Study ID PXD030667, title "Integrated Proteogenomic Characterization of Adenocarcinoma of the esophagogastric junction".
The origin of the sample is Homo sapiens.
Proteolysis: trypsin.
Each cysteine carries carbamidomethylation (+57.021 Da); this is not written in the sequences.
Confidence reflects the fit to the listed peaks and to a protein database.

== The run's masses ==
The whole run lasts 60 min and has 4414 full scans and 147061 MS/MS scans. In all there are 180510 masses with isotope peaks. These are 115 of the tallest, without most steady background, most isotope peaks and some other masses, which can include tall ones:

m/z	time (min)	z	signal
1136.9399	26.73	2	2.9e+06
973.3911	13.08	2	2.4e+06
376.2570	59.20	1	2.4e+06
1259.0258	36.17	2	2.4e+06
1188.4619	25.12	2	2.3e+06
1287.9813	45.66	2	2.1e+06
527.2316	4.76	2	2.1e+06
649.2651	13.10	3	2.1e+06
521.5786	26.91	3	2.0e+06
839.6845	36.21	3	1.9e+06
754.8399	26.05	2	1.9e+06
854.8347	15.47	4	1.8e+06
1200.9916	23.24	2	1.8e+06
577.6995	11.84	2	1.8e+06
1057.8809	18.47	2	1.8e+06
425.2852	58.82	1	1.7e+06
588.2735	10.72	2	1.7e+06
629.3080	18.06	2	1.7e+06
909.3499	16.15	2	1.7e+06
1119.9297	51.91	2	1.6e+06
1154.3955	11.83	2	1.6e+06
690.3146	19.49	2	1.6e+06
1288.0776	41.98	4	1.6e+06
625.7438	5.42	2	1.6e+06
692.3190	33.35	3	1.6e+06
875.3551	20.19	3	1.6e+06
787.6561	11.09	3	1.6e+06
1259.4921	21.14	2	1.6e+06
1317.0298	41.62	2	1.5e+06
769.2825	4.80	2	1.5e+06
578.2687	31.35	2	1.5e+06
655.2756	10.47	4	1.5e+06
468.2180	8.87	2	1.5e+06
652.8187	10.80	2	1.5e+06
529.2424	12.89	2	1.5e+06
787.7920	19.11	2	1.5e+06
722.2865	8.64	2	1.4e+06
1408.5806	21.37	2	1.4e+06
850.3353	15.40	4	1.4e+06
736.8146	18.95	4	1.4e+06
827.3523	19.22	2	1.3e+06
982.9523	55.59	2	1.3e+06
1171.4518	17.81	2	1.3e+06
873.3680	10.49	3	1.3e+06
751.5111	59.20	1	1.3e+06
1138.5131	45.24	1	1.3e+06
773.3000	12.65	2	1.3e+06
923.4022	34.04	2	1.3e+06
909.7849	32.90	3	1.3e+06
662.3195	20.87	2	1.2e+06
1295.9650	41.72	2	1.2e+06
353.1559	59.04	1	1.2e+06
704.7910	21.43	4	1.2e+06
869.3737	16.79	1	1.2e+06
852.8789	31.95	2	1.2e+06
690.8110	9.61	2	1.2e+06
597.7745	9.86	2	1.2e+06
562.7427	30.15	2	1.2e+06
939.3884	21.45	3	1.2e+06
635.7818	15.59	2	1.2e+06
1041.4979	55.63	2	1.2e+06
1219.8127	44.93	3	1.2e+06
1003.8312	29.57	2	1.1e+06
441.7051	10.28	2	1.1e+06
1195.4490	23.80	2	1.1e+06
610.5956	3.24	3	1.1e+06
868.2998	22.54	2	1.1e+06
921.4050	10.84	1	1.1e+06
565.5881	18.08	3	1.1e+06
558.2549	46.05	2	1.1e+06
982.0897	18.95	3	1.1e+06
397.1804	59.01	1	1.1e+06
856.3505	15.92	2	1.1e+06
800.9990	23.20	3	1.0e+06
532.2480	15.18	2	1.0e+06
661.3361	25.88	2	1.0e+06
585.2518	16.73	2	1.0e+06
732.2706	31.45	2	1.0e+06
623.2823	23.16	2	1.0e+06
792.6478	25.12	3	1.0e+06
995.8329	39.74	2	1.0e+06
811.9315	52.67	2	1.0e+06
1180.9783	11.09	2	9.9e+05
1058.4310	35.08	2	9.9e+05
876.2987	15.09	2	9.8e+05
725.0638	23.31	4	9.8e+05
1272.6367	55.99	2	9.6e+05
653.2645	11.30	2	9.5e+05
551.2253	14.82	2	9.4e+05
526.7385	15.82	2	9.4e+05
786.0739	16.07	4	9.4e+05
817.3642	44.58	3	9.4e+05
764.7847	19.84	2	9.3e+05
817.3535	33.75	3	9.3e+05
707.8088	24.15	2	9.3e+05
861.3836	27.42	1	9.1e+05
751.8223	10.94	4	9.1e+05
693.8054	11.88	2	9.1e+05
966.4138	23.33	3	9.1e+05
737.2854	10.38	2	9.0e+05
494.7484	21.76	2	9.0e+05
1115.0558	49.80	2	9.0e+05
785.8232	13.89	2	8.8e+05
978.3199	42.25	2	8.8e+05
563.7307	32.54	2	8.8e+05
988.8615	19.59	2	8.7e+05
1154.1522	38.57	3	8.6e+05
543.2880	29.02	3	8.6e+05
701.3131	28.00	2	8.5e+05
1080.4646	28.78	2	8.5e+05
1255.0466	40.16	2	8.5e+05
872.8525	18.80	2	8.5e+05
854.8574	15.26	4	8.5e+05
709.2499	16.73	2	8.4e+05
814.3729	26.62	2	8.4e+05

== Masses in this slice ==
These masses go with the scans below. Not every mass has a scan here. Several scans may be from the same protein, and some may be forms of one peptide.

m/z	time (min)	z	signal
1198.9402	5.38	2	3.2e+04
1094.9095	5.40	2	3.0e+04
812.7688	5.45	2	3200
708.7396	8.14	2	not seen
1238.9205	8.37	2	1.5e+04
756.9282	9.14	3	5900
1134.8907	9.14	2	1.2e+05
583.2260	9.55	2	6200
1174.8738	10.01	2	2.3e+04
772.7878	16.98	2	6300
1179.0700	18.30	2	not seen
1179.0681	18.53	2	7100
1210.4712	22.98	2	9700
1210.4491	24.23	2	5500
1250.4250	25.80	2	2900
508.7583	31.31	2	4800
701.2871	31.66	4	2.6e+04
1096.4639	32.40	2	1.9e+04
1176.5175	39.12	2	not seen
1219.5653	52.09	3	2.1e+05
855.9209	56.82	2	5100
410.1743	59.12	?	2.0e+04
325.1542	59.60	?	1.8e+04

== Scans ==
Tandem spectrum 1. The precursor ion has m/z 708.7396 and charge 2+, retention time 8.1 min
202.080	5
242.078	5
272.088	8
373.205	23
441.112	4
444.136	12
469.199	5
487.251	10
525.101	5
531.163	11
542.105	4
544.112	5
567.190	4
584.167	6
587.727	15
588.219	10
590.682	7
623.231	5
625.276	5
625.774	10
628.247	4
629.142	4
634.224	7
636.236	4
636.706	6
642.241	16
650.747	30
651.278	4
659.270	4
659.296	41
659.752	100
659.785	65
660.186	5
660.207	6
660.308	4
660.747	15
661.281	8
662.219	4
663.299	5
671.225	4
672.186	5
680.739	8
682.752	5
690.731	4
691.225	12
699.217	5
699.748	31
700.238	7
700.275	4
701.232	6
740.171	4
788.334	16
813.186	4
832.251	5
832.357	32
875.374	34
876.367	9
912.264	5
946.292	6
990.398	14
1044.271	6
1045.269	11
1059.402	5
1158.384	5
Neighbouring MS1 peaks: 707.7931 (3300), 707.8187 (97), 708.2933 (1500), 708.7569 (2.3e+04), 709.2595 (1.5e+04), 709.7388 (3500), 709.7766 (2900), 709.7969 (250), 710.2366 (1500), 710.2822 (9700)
Peptide call: GSDS[+79.9663]DSEGDNPEK
Match probability: 90%
Close rivals: GS[+79.9663]DSDSEGDNPEK, 5%
Peak annotations for the first candidate:
y3 +PEK 373.21
y4 +N 487.25
y6 +GD 659.30
y7 +E 788.33
y8 +S 875.37
y9 +D 990.40
y11^2+ +DS[+79.9663] 636.71
b5 542.11
b6 +S 629.14
b10 1044.27
y10-H3PO4 1059.40
y11-H3PO4^2+ 587.73
y12-H2O^2+ 671.23
b3-H2O 242.08
b5-H3PO4 444.14
b6-H3PO4 531.16
b7-H3PO4 660.21
b7-H2O 740.17
b9-H3PO4 832.25
b10-H3PO4 946.29
precursor-H3PO4^2+ 659.75
precursor-H2O^2+ 699.75
precursor-NH3^2+ 700.24

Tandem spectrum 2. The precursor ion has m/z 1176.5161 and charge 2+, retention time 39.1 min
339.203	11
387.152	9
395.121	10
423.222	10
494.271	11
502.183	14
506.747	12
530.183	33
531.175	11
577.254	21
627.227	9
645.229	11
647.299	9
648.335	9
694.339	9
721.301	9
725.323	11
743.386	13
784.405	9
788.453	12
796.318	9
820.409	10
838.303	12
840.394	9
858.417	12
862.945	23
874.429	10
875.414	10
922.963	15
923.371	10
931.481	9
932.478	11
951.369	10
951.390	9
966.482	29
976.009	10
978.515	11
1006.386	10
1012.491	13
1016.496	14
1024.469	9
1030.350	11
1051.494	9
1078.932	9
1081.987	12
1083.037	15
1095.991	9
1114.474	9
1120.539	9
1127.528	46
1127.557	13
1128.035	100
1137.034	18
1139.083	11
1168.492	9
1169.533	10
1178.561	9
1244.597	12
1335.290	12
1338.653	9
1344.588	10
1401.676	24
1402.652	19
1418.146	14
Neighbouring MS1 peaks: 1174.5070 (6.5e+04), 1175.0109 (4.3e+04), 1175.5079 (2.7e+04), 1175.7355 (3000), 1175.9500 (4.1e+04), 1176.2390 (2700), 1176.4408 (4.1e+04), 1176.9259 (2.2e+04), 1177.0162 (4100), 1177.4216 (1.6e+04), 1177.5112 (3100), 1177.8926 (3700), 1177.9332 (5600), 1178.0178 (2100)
Peptide call: YCS[+79.9663]HPLLGQNVENISQQER
Match probability: 90%
Peak annotations:
y5 647.30
y7 +NI 874.43
y12 1401.68
y15^2+ +PLL 862.95
y16^2+ +H 931.48
b6 838.30
b7 +L 951.39
y16-NH3^2+ 922.96
b4-H3PO4 530.18
b5-H3PO4 627.23
precursor-H3PO4^2+ 1127.53
precursor-H3PO4^2+ 13C 1128.04

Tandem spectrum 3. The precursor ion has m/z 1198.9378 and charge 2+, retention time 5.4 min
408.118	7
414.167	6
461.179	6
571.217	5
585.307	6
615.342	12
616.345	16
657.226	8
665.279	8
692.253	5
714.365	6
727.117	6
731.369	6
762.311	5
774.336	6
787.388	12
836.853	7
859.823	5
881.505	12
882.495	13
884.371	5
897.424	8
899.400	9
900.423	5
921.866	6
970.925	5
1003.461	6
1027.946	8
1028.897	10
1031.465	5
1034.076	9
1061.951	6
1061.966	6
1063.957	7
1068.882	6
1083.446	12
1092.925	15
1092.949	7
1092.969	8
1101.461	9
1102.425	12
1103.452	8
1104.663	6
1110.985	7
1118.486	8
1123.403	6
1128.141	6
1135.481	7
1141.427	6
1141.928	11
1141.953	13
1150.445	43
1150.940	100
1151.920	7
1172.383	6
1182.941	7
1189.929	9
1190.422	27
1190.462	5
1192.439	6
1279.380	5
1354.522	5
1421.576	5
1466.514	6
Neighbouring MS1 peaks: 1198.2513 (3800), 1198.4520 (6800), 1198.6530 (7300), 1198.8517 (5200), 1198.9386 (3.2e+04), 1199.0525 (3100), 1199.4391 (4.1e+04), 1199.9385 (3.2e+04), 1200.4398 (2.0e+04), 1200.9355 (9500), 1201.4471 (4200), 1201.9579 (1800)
Peptide call: ENQSEGKGS[+79.9663]DS[+79.9663]DSEGDNPEKK
Match probability: 45%
Close rivals: ENQS[+79.9663]EGKGS[+79.9663]DSDSEGDNPEKK, 20%; ENQS[+79.9663]EGKGSDS[+79.9663]DSEGDNPEKK, 20%
Peak annotations for the first candidate:
y5 615.34
y7 +GD 787.39
y9 +SE 1003.46
y10 +D 1118.49
b11 1279.38
y8-NH3 899.40
y10-NH3 1101.46
y19-NH3^2+ 1068.88
precursor-H2O^2+ 1189.93
precursor-NH3^2+ 1190.42

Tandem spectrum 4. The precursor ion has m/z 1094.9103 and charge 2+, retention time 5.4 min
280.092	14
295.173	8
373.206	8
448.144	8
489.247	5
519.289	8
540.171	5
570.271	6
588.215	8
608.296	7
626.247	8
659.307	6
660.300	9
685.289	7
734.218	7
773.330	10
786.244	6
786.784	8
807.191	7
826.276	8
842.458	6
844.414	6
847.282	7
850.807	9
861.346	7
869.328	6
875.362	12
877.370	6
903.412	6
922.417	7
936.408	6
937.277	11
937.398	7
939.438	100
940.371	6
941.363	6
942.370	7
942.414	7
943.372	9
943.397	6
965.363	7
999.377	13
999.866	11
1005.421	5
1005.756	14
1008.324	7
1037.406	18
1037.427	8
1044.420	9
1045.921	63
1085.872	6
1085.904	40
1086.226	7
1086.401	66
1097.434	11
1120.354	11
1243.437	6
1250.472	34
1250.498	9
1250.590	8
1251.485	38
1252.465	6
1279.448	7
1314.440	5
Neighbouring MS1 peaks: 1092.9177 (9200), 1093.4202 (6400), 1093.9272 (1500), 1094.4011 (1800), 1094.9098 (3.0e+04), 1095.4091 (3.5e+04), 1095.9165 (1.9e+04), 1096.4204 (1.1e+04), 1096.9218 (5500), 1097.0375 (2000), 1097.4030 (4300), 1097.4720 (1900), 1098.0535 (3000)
Compared with scan 1, this peptide measures about 772.34 Da heavier. Shared peaks include that scan's y3, y6 and y8. Shifted by that mass: that scan's b5 to 1314.44 (b12 here).
Peptide call: ENQSEGKGS[+79.9663]DSDSEGDNPEK
Match probability: 70%
Close rivals: ENQSEGKGSDS[+79.9663]DSEGDNPEK, 20%
Peak annotations for the first candidate:
y3 +PEK 373.21
y6 +GDN 659.31
y8 +SE 875.36
b5 588.22
b7 +GK 773.33
b12 1314.44
precursor-H3PO4^2+ 1045.92
precursor-H2O^2+ 1085.90
precursor-NH3^2+ 1086.40

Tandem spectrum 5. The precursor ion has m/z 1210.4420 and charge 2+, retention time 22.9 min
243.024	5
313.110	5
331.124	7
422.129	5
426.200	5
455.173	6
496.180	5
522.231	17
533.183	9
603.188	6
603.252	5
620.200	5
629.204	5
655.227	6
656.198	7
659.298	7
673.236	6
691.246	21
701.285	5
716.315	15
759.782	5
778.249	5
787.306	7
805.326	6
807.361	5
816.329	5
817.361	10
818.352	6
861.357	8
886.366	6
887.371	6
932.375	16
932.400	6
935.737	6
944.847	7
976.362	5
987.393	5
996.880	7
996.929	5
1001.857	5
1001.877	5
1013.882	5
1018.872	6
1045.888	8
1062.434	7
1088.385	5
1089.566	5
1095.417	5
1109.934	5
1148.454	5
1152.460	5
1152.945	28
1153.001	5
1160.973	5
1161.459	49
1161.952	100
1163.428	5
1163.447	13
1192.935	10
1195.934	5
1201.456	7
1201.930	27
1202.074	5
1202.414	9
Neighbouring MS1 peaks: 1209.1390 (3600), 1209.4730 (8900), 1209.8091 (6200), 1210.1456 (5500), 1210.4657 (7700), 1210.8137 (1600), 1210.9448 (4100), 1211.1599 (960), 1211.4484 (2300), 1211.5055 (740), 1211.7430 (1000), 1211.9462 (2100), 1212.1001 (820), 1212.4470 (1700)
Peptide call: NESSDSALGDS[+79.9663]ESEDTGHDMTR
Match probability: 90%
Close rivals: NESSDSALGDSES[+79.9663]EDTGHDMTR, 10%
Peak annotations for the first candidate:
y4 522.23
y5 +H 659.30
y6 +G 716.32
y7 +T 817.36
y8 +D 932.40
y10 +SE 1148.45
y18^2+ 1001.88
b3 +NES 331.12
b5 +SD 533.18
b7 +SA 691.25
b9 +LG 861.36
y14-H3PO4^2+ 759.78
y15-H3PO4^2+ 816.33
b3-H2O 313.11
b6-NH3 603.19
b7-H2O 673.24
b8-NH3 787.31
precursor-H3PO4^2+ 1161.46
precursor-H2O^2+ 1201.46
precursor-NH3^2+ 1201.93
precursor-H3PO4^2+ 13C 1161.95

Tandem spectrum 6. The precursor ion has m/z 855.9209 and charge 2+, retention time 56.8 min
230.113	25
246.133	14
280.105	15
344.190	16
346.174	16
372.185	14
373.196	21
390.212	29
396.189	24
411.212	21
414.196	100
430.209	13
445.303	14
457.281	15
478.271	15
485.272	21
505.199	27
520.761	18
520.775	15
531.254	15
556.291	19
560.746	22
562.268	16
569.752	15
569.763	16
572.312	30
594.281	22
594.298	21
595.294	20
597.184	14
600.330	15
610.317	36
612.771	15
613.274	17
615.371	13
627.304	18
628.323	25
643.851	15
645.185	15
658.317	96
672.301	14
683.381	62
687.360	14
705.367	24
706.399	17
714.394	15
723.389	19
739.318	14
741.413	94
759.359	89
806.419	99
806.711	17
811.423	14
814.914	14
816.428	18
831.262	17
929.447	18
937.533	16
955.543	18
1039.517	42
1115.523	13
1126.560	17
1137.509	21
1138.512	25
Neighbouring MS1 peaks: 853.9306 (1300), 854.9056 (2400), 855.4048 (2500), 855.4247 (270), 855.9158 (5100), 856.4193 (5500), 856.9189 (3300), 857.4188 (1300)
Peptide call: SASLSS[+79.9663]LLITPFPSPN
Match probability: 30%
Close rivals: SASLS[+79.9663]SLLITPFPSPN, 30%; S[+79.9663]ASLSSLLITPFPSPN, 5%
Peak annotations for the first candidate:
y2 +PN 230.11
y4 +PS 414.20
y6 +PF 658.32
y7 +T 759.36
y4-H2O 396.19
b7-H3PO4 628.32
b8-H3PO4 741.41
b10-H3PO4 955.54
int. TPF 346.17

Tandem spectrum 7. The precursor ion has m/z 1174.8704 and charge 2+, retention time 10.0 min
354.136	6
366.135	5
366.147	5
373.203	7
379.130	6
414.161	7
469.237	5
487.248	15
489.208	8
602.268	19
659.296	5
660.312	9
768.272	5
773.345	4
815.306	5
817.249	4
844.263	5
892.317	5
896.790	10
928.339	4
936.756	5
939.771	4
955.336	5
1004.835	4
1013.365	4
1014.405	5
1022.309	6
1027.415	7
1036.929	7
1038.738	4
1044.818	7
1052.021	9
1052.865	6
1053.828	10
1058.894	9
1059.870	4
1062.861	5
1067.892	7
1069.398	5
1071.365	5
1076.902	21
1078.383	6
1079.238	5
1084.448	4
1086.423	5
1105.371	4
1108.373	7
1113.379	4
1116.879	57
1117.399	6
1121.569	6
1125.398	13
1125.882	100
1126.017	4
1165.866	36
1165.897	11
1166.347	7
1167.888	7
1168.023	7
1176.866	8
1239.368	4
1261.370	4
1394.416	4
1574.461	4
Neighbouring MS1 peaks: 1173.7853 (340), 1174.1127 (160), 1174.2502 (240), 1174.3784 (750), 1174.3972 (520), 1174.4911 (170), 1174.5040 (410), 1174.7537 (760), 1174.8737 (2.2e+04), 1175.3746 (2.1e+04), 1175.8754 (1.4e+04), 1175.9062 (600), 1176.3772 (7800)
Relative to scan 1, the neutral mass is about 932.26 Da heavier. Recurring here: scan 1's y3, y4 and y6.
Peptide call: ENQSEGKGS[+79.9663]DS[+79.9663]DS[+79.9663]EGDNPEK
Match probability: 70%
Close rivals: ENQS[+79.9663]EGKGSDS[+79.9663]DS[+79.9663]EGDNPEK, 10%
Peak annotations for the first candidate:
y3 +PEK 373.20
y4 +N 487.25
y5 +D 602.27
y6 +G 659.30
y8 +S[+79.9663]E 955.34
b7 773.35
b12 1394.42
y4-H2O 469.24
y16-H3PO4^2+ 896.79
y18-NH3^2+ 1044.82
b3-H2O 354.14
b10-H3PO4 1014.41
b11-H2O 1261.37
b17-H3PO4^2+ 939.77
precursor-H3PO4^2+ 1125.88
precursor-H2O^2+ 1165.87
precursor-NH3^2+ 1166.35

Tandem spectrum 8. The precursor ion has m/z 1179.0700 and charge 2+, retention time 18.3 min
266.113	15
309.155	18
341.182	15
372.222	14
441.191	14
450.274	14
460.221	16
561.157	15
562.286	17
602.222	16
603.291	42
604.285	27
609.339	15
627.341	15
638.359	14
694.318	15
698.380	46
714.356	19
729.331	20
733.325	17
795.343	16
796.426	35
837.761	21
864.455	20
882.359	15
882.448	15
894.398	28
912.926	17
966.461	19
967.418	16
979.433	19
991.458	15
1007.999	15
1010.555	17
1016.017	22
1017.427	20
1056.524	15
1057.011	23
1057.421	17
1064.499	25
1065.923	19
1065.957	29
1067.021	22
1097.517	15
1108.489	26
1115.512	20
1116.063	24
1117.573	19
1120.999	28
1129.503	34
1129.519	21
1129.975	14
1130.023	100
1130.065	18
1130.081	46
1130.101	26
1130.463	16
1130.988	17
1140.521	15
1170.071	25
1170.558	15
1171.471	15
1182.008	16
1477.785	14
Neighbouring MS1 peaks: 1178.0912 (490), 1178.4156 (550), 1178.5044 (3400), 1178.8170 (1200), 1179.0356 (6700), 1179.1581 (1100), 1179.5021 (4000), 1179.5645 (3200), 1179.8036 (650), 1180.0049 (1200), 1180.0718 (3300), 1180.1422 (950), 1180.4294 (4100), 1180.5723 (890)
Peptide call: TKPTQAAGPSSPQKPPT[+79.9663]PEETK
Match probability: 40%
Close rivals: TKPTQAAGPS[+79.9663]SPQKPPTPEETK, 25%; TKPTQAAGPSS[+79.9663]PQKPPTPEETK, 25%
Peak annotations for the first candidate:
y5 603.29
y20^2+ 1064.50
b6 627.34
b7 +A 698.38
b12^2+ 562.29
b6-H2O 609.34
b21-H3PO4^2+ 1057.01
precursor-H3PO4^2+ 1130.08
precursor-H2O^2+ 1170.07
precursor-NH3^2+ 1170.56
int. PPT[+79.9663]PE 602.22
int. PQKPPT[+79.9663] 729.33

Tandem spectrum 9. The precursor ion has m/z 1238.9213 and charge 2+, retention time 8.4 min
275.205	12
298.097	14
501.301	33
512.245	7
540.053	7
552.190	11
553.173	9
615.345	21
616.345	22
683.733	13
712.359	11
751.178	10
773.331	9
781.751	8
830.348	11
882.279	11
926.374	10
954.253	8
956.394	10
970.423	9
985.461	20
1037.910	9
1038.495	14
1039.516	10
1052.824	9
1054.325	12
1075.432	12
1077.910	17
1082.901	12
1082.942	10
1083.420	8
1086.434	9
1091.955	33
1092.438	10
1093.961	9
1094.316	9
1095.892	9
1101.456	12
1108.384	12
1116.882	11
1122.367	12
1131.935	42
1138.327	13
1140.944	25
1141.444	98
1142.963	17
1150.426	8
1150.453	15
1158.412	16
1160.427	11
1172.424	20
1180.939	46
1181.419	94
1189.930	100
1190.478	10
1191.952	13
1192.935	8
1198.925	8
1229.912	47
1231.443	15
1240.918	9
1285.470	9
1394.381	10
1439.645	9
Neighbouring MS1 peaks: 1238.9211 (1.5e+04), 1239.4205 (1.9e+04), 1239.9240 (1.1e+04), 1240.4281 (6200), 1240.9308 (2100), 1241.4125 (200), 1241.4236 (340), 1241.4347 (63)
Peptide call: ENQSEGKGS[+79.9663]DS[+79.9663]DS[+79.9663]EGDNPEKK
Match probability: 65%
Close rivals: ENQS[+79.9663]EGKGS[+79.9663]DSDS[+79.9663]EGDNPEKK, 10%
Peak annotations for the first candidate:
y2 +KK 275.21
y4 +PE 501.30
y5 +N 615.35
y9 1083.42
b7 773.33
b8 +G 830.35
b12 1394.38
y6-H2O 712.36
y9-H3PO4 985.46
y19-H2O^2+ 1108.38
b11-H3PO4 1181.42
b19-H3PO4^2+ 1052.82
b20-H3PO4^2+ 1116.88
precursor-H3PO4^2+ 1189.93
precursor-H2O^2+ 1229.91

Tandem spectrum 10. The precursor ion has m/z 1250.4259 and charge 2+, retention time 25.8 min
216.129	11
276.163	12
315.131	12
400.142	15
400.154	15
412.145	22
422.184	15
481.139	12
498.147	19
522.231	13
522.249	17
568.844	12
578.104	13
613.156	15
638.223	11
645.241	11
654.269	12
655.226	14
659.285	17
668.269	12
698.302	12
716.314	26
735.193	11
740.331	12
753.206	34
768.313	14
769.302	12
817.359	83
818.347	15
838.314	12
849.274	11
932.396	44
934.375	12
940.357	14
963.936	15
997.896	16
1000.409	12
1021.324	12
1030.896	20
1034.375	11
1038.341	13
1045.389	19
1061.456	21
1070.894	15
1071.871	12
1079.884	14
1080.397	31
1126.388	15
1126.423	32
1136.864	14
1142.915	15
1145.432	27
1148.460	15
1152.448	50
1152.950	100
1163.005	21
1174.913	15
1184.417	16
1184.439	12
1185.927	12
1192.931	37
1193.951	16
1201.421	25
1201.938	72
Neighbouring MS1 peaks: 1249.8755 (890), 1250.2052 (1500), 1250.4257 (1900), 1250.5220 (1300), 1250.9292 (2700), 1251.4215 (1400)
Peptide call: NES[+79.9663]SDS[+79.9663]ALGDSESEDTGHDMTR
Match probability: 40%
Close rivals: NESS[+79.9663]DS[+79.9663]ALGDSESEDTGHDMTR, 35%; NES[+79.9663]S[+79.9663]DSALGDSESEDTGHDMTR, 10%; NES[+79.9663]SDSALGDS[+79.9663]ESEDTGHDMTR, 5%
Peak annotations for the first candidate:
y2 +TR 276.16
y4 +DM 522.23
y5 +H 659.29
y6 +G 716.31
y7 +T 817.36
y8 +D 932.40
y10 +SE 1148.46
y19^2+ 1045.39
b5 613.16
y6-H2O 698.30
y20-H3PO4^2+ 1079.88
y21-H2O^2+ 1184.42
b4-H3PO4 400.14
b7-H3PO4 753.21
b10-H3PO4 1038.34
precursor-H3PO4^2+ 1201.42

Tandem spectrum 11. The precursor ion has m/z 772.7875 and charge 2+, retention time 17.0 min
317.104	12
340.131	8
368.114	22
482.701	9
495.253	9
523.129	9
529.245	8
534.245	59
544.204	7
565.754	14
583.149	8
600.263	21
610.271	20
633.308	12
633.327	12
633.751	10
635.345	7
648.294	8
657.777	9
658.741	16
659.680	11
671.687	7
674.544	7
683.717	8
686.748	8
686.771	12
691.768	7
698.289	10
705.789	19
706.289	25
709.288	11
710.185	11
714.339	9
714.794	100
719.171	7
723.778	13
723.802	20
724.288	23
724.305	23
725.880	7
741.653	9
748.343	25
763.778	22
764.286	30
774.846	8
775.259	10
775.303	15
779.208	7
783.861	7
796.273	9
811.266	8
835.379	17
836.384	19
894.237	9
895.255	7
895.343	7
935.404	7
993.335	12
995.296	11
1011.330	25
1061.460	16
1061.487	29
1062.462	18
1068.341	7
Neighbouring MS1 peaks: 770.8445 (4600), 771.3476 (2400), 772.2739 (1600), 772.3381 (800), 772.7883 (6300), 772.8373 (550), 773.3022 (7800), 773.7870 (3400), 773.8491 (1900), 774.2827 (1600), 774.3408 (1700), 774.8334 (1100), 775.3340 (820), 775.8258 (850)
Peptide call: not identified

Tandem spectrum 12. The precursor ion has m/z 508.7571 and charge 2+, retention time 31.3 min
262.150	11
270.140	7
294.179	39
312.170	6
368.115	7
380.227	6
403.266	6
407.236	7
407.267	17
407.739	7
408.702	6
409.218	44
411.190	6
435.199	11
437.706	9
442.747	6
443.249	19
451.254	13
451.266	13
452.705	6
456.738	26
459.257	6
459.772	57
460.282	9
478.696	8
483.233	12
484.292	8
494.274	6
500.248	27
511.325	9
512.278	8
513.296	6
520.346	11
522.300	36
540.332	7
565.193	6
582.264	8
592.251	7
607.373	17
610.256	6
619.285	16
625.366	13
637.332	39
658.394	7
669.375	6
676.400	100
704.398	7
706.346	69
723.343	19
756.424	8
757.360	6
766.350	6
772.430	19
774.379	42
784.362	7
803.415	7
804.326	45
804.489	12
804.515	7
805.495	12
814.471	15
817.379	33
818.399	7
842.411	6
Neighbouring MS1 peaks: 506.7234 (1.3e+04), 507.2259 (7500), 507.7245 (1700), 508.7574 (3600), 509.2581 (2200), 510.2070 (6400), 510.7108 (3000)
Peptide call: NKS[+79.9663]SLLFK
Match probability: 95%
Peak annotations:
y2 +FK 294.18
y3 +L 407.27
y4 +L 520.35
y5 +S 607.37
y6 +S[+79.9663] 774.38
b5 610.26
b6 +L 723.34
y6-H3PO4 676.40
y6-NH3 757.36
y7-H3PO4 804.49
b3-H3PO4 312.17
b5-H3PO4 512.28
b5-H2O 592.25
b6-H3PO4 625.37
b7-H3PO4 772.43
a5 582.26
precursor-H3PO4^2+ 459.77
precursor-NH3^2+ 500.25
y7-H3PO4 13C 805.50

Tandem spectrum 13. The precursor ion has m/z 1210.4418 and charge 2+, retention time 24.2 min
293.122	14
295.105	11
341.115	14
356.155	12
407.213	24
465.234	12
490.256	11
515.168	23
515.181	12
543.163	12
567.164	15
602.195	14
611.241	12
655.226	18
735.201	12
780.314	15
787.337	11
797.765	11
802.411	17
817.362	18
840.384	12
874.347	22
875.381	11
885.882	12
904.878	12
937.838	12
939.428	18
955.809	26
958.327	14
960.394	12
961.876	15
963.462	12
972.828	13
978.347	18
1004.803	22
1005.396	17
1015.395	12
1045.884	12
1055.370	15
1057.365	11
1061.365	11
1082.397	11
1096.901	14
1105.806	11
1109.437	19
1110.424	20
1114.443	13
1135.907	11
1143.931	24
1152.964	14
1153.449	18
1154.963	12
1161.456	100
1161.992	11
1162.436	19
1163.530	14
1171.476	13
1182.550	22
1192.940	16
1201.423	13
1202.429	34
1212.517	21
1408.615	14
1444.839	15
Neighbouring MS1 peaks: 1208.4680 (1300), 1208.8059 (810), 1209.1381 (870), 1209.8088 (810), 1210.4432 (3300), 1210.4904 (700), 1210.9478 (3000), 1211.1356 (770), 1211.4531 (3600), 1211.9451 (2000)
Peptide call: NES[+79.9663]SDSALGDSESEDTGHDMTR
Match probability: 25%
Close rivals: NESS[+79.9663]DSALGDSESEDTGHDMTR, 20%; NESSDSALGDSES[+79.9663]EDTGHDMTR, 20%; NESSDS[+79.9663]ALGDSESEDTGHDMTR, 15%
Peak annotations for the first candidate:
y3 +MTR 407.21
y7 817.36
y18^2+ 961.88
y19^2+ +S 1005.40
b5-H3PO4 515.17
b6-H3PO4 602.20
precursor-H3PO4^2+ 1161.46
precursor-H2O^2+ 1201.42

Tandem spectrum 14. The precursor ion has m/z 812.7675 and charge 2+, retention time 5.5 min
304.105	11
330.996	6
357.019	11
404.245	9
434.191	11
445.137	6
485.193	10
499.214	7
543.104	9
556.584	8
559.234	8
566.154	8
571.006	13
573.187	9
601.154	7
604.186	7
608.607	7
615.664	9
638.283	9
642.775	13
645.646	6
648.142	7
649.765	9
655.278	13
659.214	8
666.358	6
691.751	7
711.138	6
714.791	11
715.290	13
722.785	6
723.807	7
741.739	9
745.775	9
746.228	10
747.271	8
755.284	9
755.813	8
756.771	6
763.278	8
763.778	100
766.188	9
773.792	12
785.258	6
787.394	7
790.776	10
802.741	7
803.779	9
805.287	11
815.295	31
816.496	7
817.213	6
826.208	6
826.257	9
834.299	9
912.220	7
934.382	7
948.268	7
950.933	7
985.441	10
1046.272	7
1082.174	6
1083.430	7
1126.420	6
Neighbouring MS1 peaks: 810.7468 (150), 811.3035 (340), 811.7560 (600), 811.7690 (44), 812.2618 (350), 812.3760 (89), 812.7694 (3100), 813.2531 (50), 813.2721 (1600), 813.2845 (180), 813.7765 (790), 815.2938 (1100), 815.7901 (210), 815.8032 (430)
Peptide call: GSDS[+79.9663]DS[+79.9663]EGDNPEKK
Match probability: 55%
Close rivals: GS[+79.9663]DSDS[+79.9663]EGDNPEKK, 25%; GS[+79.9663]DS[+79.9663]DSEGDNPEKK, 5%
Peak annotations for the first candidate:
y3 +EKK 404.25
y7 787.39
y9 +S[+79.9663]E 1083.43
y9-H3PO4 985.44
y12-H3PO4^2+ 691.75
b9-H3PO4 912.22
precursor-H3PO4^2+ 763.78
precursor-H2O^2+ 803.78

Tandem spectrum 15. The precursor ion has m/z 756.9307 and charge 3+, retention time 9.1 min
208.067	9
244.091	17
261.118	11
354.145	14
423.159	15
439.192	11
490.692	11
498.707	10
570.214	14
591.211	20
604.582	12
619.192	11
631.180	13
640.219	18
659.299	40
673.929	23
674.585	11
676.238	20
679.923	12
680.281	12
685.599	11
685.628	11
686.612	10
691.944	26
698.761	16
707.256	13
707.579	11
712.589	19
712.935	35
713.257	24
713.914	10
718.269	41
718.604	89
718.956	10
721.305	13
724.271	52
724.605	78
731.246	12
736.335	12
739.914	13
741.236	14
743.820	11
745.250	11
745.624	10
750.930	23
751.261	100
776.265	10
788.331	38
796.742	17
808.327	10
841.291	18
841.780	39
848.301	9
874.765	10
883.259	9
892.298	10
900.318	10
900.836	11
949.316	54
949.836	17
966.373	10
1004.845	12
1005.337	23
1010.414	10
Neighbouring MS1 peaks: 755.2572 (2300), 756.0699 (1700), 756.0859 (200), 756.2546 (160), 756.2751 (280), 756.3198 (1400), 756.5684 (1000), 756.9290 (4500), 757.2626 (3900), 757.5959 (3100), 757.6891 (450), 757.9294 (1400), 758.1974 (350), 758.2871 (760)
Peptide call: ENQSEGKGS[+79.9663]DS[+79.9663]DSEGDNPEK
Match probability: 40%
Close rivals: ENQSEGKGSDS[+79.9663]DS[+79.9663]EGDNPEK, 25%; ENQSEGKGS[+79.9663]DSDS[+79.9663]EGDNPEK, 15%; ENQS[+79.9663]EGKGSDS[+79.9663]DSEGDNPEK, 5%
Peak annotations for the first candidate:
y6 659.30
y7 +E 788.33
y15^2+ 841.29
y17^2+ +SE 949.32
y19^3+ +NQ 713.91
b2 +EN 244.09
b13^2+ 741.24
y17-H3PO4^2+ 900.32
y18-NH3^2+ 1004.85
b3-H2O 354.15
b5-H2O 570.21
b11-H3PO4^2+ 591.21
b11-H2O^2+ 631.18
b14-H2O^2+ 796.74
b16-NH3^2+ 883.26
precursor-H3PO4^3+ 724.27
precursor-H2O^3+ 750.93
precursor-NH3^3+ 751.26
precursor-H3PO4^3+ 13C 724.61

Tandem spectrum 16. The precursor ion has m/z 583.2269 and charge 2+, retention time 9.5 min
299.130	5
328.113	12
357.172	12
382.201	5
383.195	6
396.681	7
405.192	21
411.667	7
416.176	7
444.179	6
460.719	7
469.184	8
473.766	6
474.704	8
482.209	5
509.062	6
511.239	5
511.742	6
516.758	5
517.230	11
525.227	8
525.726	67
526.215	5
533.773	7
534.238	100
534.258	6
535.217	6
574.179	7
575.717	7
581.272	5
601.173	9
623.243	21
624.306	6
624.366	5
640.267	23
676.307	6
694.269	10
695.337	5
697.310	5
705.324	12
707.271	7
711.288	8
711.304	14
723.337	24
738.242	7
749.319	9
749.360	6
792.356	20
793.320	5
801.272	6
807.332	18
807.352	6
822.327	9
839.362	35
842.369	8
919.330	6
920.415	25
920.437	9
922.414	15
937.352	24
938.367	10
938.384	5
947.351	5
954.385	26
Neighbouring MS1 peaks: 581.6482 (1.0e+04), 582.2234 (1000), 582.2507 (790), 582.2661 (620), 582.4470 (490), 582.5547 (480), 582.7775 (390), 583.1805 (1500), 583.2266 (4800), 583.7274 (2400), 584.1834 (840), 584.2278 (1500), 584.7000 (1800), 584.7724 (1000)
Peptide call: LDQAHSAS[+79.9663]QE
Match probability: 90%
Close rivals: LDQAHS[+79.9663]ASQE, 5%
Peak annotations for the first candidate:
y6 738.24
y8 +QA 937.35
b3 +LDQ 357.17
b7 723.34
y4-H3PO4 416.18
y6-H3PO4 640.27
y7-H3PO4 711.30
y8-H3PO4 839.36
y8-H2O 919.33
y9-H3PO4 954.39
b7-H2O 705.32
b8-H3PO4 792.36
b8-H3PO4^2+ 396.68
b9-H3PO4 920.42
b9-H3PO4^2+ 460.72
precursor-H3PO4^2+ 534.24

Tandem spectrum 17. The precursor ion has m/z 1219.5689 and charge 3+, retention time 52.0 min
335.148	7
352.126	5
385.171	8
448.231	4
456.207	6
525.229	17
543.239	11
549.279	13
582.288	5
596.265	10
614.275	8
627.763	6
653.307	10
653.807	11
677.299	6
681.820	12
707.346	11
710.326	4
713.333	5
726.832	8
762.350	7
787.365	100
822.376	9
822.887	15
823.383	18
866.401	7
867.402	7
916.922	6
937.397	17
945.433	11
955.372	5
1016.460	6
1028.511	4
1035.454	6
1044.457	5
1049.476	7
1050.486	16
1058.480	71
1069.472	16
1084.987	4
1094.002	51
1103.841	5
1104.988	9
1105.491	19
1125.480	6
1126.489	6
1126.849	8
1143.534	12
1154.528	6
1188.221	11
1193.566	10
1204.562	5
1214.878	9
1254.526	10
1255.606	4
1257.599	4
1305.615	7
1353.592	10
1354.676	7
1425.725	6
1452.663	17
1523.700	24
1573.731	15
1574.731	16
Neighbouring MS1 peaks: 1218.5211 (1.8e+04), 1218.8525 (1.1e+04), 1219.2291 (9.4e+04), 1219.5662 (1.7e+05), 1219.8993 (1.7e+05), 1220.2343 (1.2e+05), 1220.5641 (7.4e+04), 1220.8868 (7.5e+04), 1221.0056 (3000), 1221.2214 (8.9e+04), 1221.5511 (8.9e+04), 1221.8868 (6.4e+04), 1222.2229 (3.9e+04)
Peptide call: LETVVCTGSVPVDKCALSESGLESTEETWQSEK as its M+1 isotope
Match probability: 40%
Peak annotations:
y11 1353.59
y11^2+ 677.30
y13 +GL 1523.70
y13^2+ 762.35
y23^2+ 1305.62
b10-H2O 1028.51
b29-NH3^2+ 1574.73

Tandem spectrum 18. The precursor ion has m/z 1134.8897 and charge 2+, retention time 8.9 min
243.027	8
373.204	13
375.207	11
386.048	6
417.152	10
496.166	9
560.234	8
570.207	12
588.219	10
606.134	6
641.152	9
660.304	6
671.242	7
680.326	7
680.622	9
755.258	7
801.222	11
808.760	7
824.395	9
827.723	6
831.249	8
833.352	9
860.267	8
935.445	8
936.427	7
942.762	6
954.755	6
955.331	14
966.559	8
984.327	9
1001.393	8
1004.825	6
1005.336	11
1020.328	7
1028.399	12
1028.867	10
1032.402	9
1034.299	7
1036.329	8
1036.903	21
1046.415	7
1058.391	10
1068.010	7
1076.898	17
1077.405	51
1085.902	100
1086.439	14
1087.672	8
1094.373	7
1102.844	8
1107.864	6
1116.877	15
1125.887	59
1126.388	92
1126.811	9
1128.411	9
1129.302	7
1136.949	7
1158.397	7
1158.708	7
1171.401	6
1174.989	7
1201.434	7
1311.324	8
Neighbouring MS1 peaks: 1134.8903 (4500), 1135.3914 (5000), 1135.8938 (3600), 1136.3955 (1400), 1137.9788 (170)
Peptide call: ENQSEGKGS[+79.9663]DSDS[+79.9663]EGDNPEK
Match probability: 40%
Close rivals: ENQSEGKGSDS[+79.9663]DS[+79.9663]EGDNPEK, 5%
Peak annotations for the first candidate:
y3 +PEK 373.20
y8 955.33
b5 588.22
y18-NH3^2+ 1004.83
b5-H2O 570.21
b10-H2O 1094.37
a5 560.23
precursor-H3PO4^2+ 1085.90
precursor-H2O^2+ 1125.89
precursor-NH3^2+ 1126.39
y18-NH3^2+ 13C 1005.34

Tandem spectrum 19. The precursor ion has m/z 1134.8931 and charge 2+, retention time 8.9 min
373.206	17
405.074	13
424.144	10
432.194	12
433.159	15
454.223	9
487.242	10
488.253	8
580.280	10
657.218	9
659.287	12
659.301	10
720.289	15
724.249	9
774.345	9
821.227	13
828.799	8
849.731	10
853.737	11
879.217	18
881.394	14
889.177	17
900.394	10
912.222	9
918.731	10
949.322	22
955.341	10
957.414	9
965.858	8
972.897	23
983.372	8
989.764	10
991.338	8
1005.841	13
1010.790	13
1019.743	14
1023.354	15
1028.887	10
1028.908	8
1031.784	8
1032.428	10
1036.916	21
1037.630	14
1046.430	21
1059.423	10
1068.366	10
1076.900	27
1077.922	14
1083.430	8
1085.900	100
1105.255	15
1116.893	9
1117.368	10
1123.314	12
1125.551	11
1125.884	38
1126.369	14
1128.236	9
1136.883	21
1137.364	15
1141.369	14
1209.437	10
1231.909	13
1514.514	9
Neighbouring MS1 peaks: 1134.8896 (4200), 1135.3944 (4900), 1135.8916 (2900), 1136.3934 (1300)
Compared with scan 1, this peptide measures about 852.31 Da heavier. Recurring here: scan 1's y3, y4 and y6.
Peptide call: ENQSEGKGS[+79.9663]DSDS[+79.9663]EGDNPEK
Match probability: 50%
Close rivals: ENQSEGKGSDS[+79.9663]DS[+79.9663]EGDNPEK, 20%; ENQS[+79.9663]EGKGSDSDS[+79.9663]EGDNPEK, 10%; ENQSEGKGS[+79.9663]DS[+79.9663]DSEGDNPEK, 5%
Peak annotations for the first candidate:
y3 +PEK 373.21
y4 +N 487.24
y6 +GD 659.30
y8 +S[+79.9663]E 955.34
y17^2+ 949.32
y10-H3PO4 1059.42
precursor-H3PO4^2+ 1085.90
precursor-H2O^2+ 1125.88
precursor-NH3^2+ 1126.37

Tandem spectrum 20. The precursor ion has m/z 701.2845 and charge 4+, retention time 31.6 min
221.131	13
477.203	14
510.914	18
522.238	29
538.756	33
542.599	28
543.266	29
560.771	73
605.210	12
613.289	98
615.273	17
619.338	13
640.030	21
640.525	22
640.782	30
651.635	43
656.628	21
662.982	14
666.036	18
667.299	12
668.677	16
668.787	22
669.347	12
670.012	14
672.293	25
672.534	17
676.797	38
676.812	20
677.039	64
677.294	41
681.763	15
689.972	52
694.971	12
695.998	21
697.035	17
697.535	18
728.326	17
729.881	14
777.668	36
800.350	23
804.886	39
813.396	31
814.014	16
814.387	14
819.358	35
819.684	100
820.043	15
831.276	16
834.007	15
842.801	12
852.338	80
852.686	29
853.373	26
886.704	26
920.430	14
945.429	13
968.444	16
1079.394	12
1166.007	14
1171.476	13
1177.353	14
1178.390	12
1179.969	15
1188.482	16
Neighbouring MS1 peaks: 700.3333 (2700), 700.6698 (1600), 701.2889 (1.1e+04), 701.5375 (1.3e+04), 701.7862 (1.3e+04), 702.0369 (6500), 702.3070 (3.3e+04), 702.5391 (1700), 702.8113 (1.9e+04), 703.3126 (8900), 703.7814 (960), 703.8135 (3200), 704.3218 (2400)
Peptide call: unidentified

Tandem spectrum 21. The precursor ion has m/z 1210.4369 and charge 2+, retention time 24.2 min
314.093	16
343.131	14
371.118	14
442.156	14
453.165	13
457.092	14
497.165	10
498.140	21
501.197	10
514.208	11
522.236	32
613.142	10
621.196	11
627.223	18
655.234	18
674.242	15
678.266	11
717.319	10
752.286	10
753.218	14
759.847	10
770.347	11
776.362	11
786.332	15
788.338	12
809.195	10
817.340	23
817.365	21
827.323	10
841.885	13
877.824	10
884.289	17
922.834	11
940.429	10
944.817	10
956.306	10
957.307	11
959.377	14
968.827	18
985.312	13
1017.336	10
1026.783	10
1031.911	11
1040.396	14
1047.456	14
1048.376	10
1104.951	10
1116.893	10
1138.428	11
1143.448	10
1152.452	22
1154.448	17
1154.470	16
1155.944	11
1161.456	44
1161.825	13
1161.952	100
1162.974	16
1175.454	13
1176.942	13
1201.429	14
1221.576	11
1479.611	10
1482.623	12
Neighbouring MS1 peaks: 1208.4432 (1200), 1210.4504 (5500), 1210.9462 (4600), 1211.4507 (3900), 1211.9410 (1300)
Peptide call: NESS[+79.9663]DSALGDSESEDTGHDMTR
Match probability: 25%
Close rivals: NES[+79.9663]SDSALGDSESEDTGHDMTR, 20%; NESSDS[+79.9663]ALGDSESEDTGHDMTR, 5%
Peak annotations for the first candidate:
y4 522.24
y7 +TGH 817.37
b5 613.14
b8 +SAL 884.29
b3-NH3 314.09
b7-H2O 753.22
b8-H3PO4 786.33
precursor-H3PO4^2+ 1161.46
precursor-H2O^2+ 1201.43
precursor-H3PO4^2+ 13C 1161.95

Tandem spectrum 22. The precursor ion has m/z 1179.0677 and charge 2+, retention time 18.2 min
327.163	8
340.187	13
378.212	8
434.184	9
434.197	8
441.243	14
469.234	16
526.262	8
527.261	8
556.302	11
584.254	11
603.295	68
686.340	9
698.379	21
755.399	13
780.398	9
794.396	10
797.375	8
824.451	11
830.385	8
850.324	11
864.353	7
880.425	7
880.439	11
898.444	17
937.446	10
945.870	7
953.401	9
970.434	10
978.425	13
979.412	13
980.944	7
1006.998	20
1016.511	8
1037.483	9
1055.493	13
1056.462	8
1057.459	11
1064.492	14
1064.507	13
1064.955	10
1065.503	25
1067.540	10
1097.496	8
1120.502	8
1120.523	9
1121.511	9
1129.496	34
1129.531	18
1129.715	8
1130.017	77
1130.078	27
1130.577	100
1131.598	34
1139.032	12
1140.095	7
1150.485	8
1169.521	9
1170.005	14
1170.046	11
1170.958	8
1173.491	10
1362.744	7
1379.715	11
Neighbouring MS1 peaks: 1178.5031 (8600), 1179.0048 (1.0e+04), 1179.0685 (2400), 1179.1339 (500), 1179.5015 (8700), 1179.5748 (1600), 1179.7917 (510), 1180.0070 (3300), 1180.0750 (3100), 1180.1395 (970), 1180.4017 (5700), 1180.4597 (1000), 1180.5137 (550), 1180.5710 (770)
Peptide call: TKPTQAAGPSSPQKPPT[+79.9663]PEETK
Match probability: 60%
Close rivals: TKPTQAAGPS[+79.9663]SPQKPPTPEETK, 15%; TKPTQAAGPSS[+79.9663]PQKPPTPEETK, 15%
Peak annotations for the first candidate:
y5 603.30
y8 +PPT[+79.9663] 978.43
y15^2+ 830.39
y20^2+ 1064.51
b5 556.30
b7 +AA 698.38
b8 +G 755.40
b14 1379.72
b20^2+ 1055.49
y6-H3PO4 686.34
y7-NH3 864.35
y8-H3PO4 880.44
b21-NH3^2+ 1097.50
precursor-H3PO4^2+ 1130.08
precursor-H2O^2+ 1170.05
int. PTQ 327.16
int. SPQK 441.24
int. PTQAAG 526.26

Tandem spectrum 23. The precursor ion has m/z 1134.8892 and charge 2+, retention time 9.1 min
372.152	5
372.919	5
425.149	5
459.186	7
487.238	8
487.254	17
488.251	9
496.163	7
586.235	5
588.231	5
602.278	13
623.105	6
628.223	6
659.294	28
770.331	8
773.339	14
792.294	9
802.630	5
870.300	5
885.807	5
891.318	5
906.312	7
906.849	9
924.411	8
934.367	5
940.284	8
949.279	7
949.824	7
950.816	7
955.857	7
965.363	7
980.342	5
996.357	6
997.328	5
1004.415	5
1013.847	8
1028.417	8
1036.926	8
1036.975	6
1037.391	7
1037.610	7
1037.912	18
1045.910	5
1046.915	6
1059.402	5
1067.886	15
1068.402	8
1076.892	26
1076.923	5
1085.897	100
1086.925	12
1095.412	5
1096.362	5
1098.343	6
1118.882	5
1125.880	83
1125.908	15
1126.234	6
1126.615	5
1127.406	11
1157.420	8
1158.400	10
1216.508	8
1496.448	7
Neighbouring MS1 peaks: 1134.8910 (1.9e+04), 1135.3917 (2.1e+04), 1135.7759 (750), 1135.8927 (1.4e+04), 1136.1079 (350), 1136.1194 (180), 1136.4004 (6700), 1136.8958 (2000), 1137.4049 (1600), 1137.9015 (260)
Peptide call: ENQSEGKGS[+79.9663]DSDS[+79.9663]EGDNPEK
Match probability: 40%
Close rivals: ENQSEGKGS[+79.9663]DS[+79.9663]DSEGDNPEK, 35%; ENQSEGKGSDS[+79.9663]DS[+79.9663]EGDNPEK, 10%
Peak annotations for the first candidate:
y4 487.25
y5 +D 602.28
y6 +G 659.29
y10 1157.42
y13 +GS[+79.9663]D 1496.45
b3 +ENQ 372.15
b4 +S 459.19
b5 +E 588.23
b7 +GK 773.34
b18^2+ 997.33
y7-H2O 770.33
y10-H3PO4 1059.40
y15-H3PO4^2+ 792.29
b6-NH3 628.22
b9-NH3 980.34
b17-NH3^2+ 940.28
precursor-H3PO4^2+ 1085.90
precursor-H2O^2+ 1125.88

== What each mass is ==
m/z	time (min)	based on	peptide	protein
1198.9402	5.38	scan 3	ENQSEGKGS[+79.9663]DS[+79.9663]DSEGDNPEKK (site uncertain)	VPS4A
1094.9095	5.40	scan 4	ENQSEGKGS[+79.9663]DSDSEGDNPEK (site uncertain)	VPS4A
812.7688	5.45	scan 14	GSDS[+79.9663]DS[+79.9663]EGDNPEKK (site uncertain)	VPS4A
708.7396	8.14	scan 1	GSDS[+79.9663]DSEGDNPEK (site uncertain)	VPS4A
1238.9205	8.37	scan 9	ENQSEGKGS[+79.9663]DS[+79.9663]DS[+79.9663]EGDNPEKK (uncertain)	VPS4A, if the peptide is right
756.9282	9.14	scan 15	ENQSEGKGS[+79.9663]DS[+79.9663]DSEGDNPEK (site uncertain)	VPS4A
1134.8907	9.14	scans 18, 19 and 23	ENQSEGKGS[+79.9663]DSDS[+79.9663]EGDNPEK (site uncertain)	VPS4A
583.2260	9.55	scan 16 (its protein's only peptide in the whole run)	LDQAHSAS[+79.9663]QE (site uncertain)	ADGRG3 (rests on one peptide)
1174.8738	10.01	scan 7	ENQSEGKGS[+79.9663]DS[+79.9663]DS[+79.9663]EGDNPEK (uncertain)	VPS4A, if the peptide is right
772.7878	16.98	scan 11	not assigned	-
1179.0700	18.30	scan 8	TKPTQAAGPSSPQKPPT[+79.9663]PEETK (site uncertain)	XRCC1
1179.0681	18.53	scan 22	TKPTQAAGPSSPQKPPT[+79.9663]PEETK (site uncertain)	XRCC1
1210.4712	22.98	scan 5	NESSDSALGDS[+79.9663]ESEDTGHDMTR (site uncertain)	FNIP1
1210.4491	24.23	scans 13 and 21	NESS[+79.9663]DSALGDSESEDTGHDMTR (only a guess)	FNIP1, if the peptide is right
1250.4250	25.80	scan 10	NES[+79.9663]SDS[+79.9663]ALGDSESEDTGHDMTR (site uncertain)	FNIP1
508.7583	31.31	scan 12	NKS[+79.9663]SLLFK	FNIP1
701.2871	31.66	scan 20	not assigned	-
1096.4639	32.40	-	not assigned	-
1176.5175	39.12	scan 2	YCS[+79.9663]HPLLGQNVENISQQER	FNIP1
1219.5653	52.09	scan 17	LETVVCTGSVPVDKCALSESGLESTEETWQSEK as its M+1 isotope (only a guess)	FNIP1, if the peptide is right
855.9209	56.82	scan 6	SASLSS[+79.9663]LLITPFPSPN (only a guess)	FNIP1, if the peptide is right
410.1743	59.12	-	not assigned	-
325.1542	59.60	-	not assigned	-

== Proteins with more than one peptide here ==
- Scans 1, 3, 4, 14, 15, 19 and 23: 4 peptides of Vacuolar protein sorting-associated protein 4A (VPS4A, Q9UN37). These scans cover residues 87-107 of its 437 residues. Scans 7, 9 and 18 may belong here too.
- Scans 2, 5, 10 and 12: 3 peptides of Folliculin-interacting protein 1 (FNIP1, Q8TF40). These scans cover residues 591-598, 612-630 and 936-957 of its 1166 residues. Scans 6, 13, 17 and 21 may belong here too.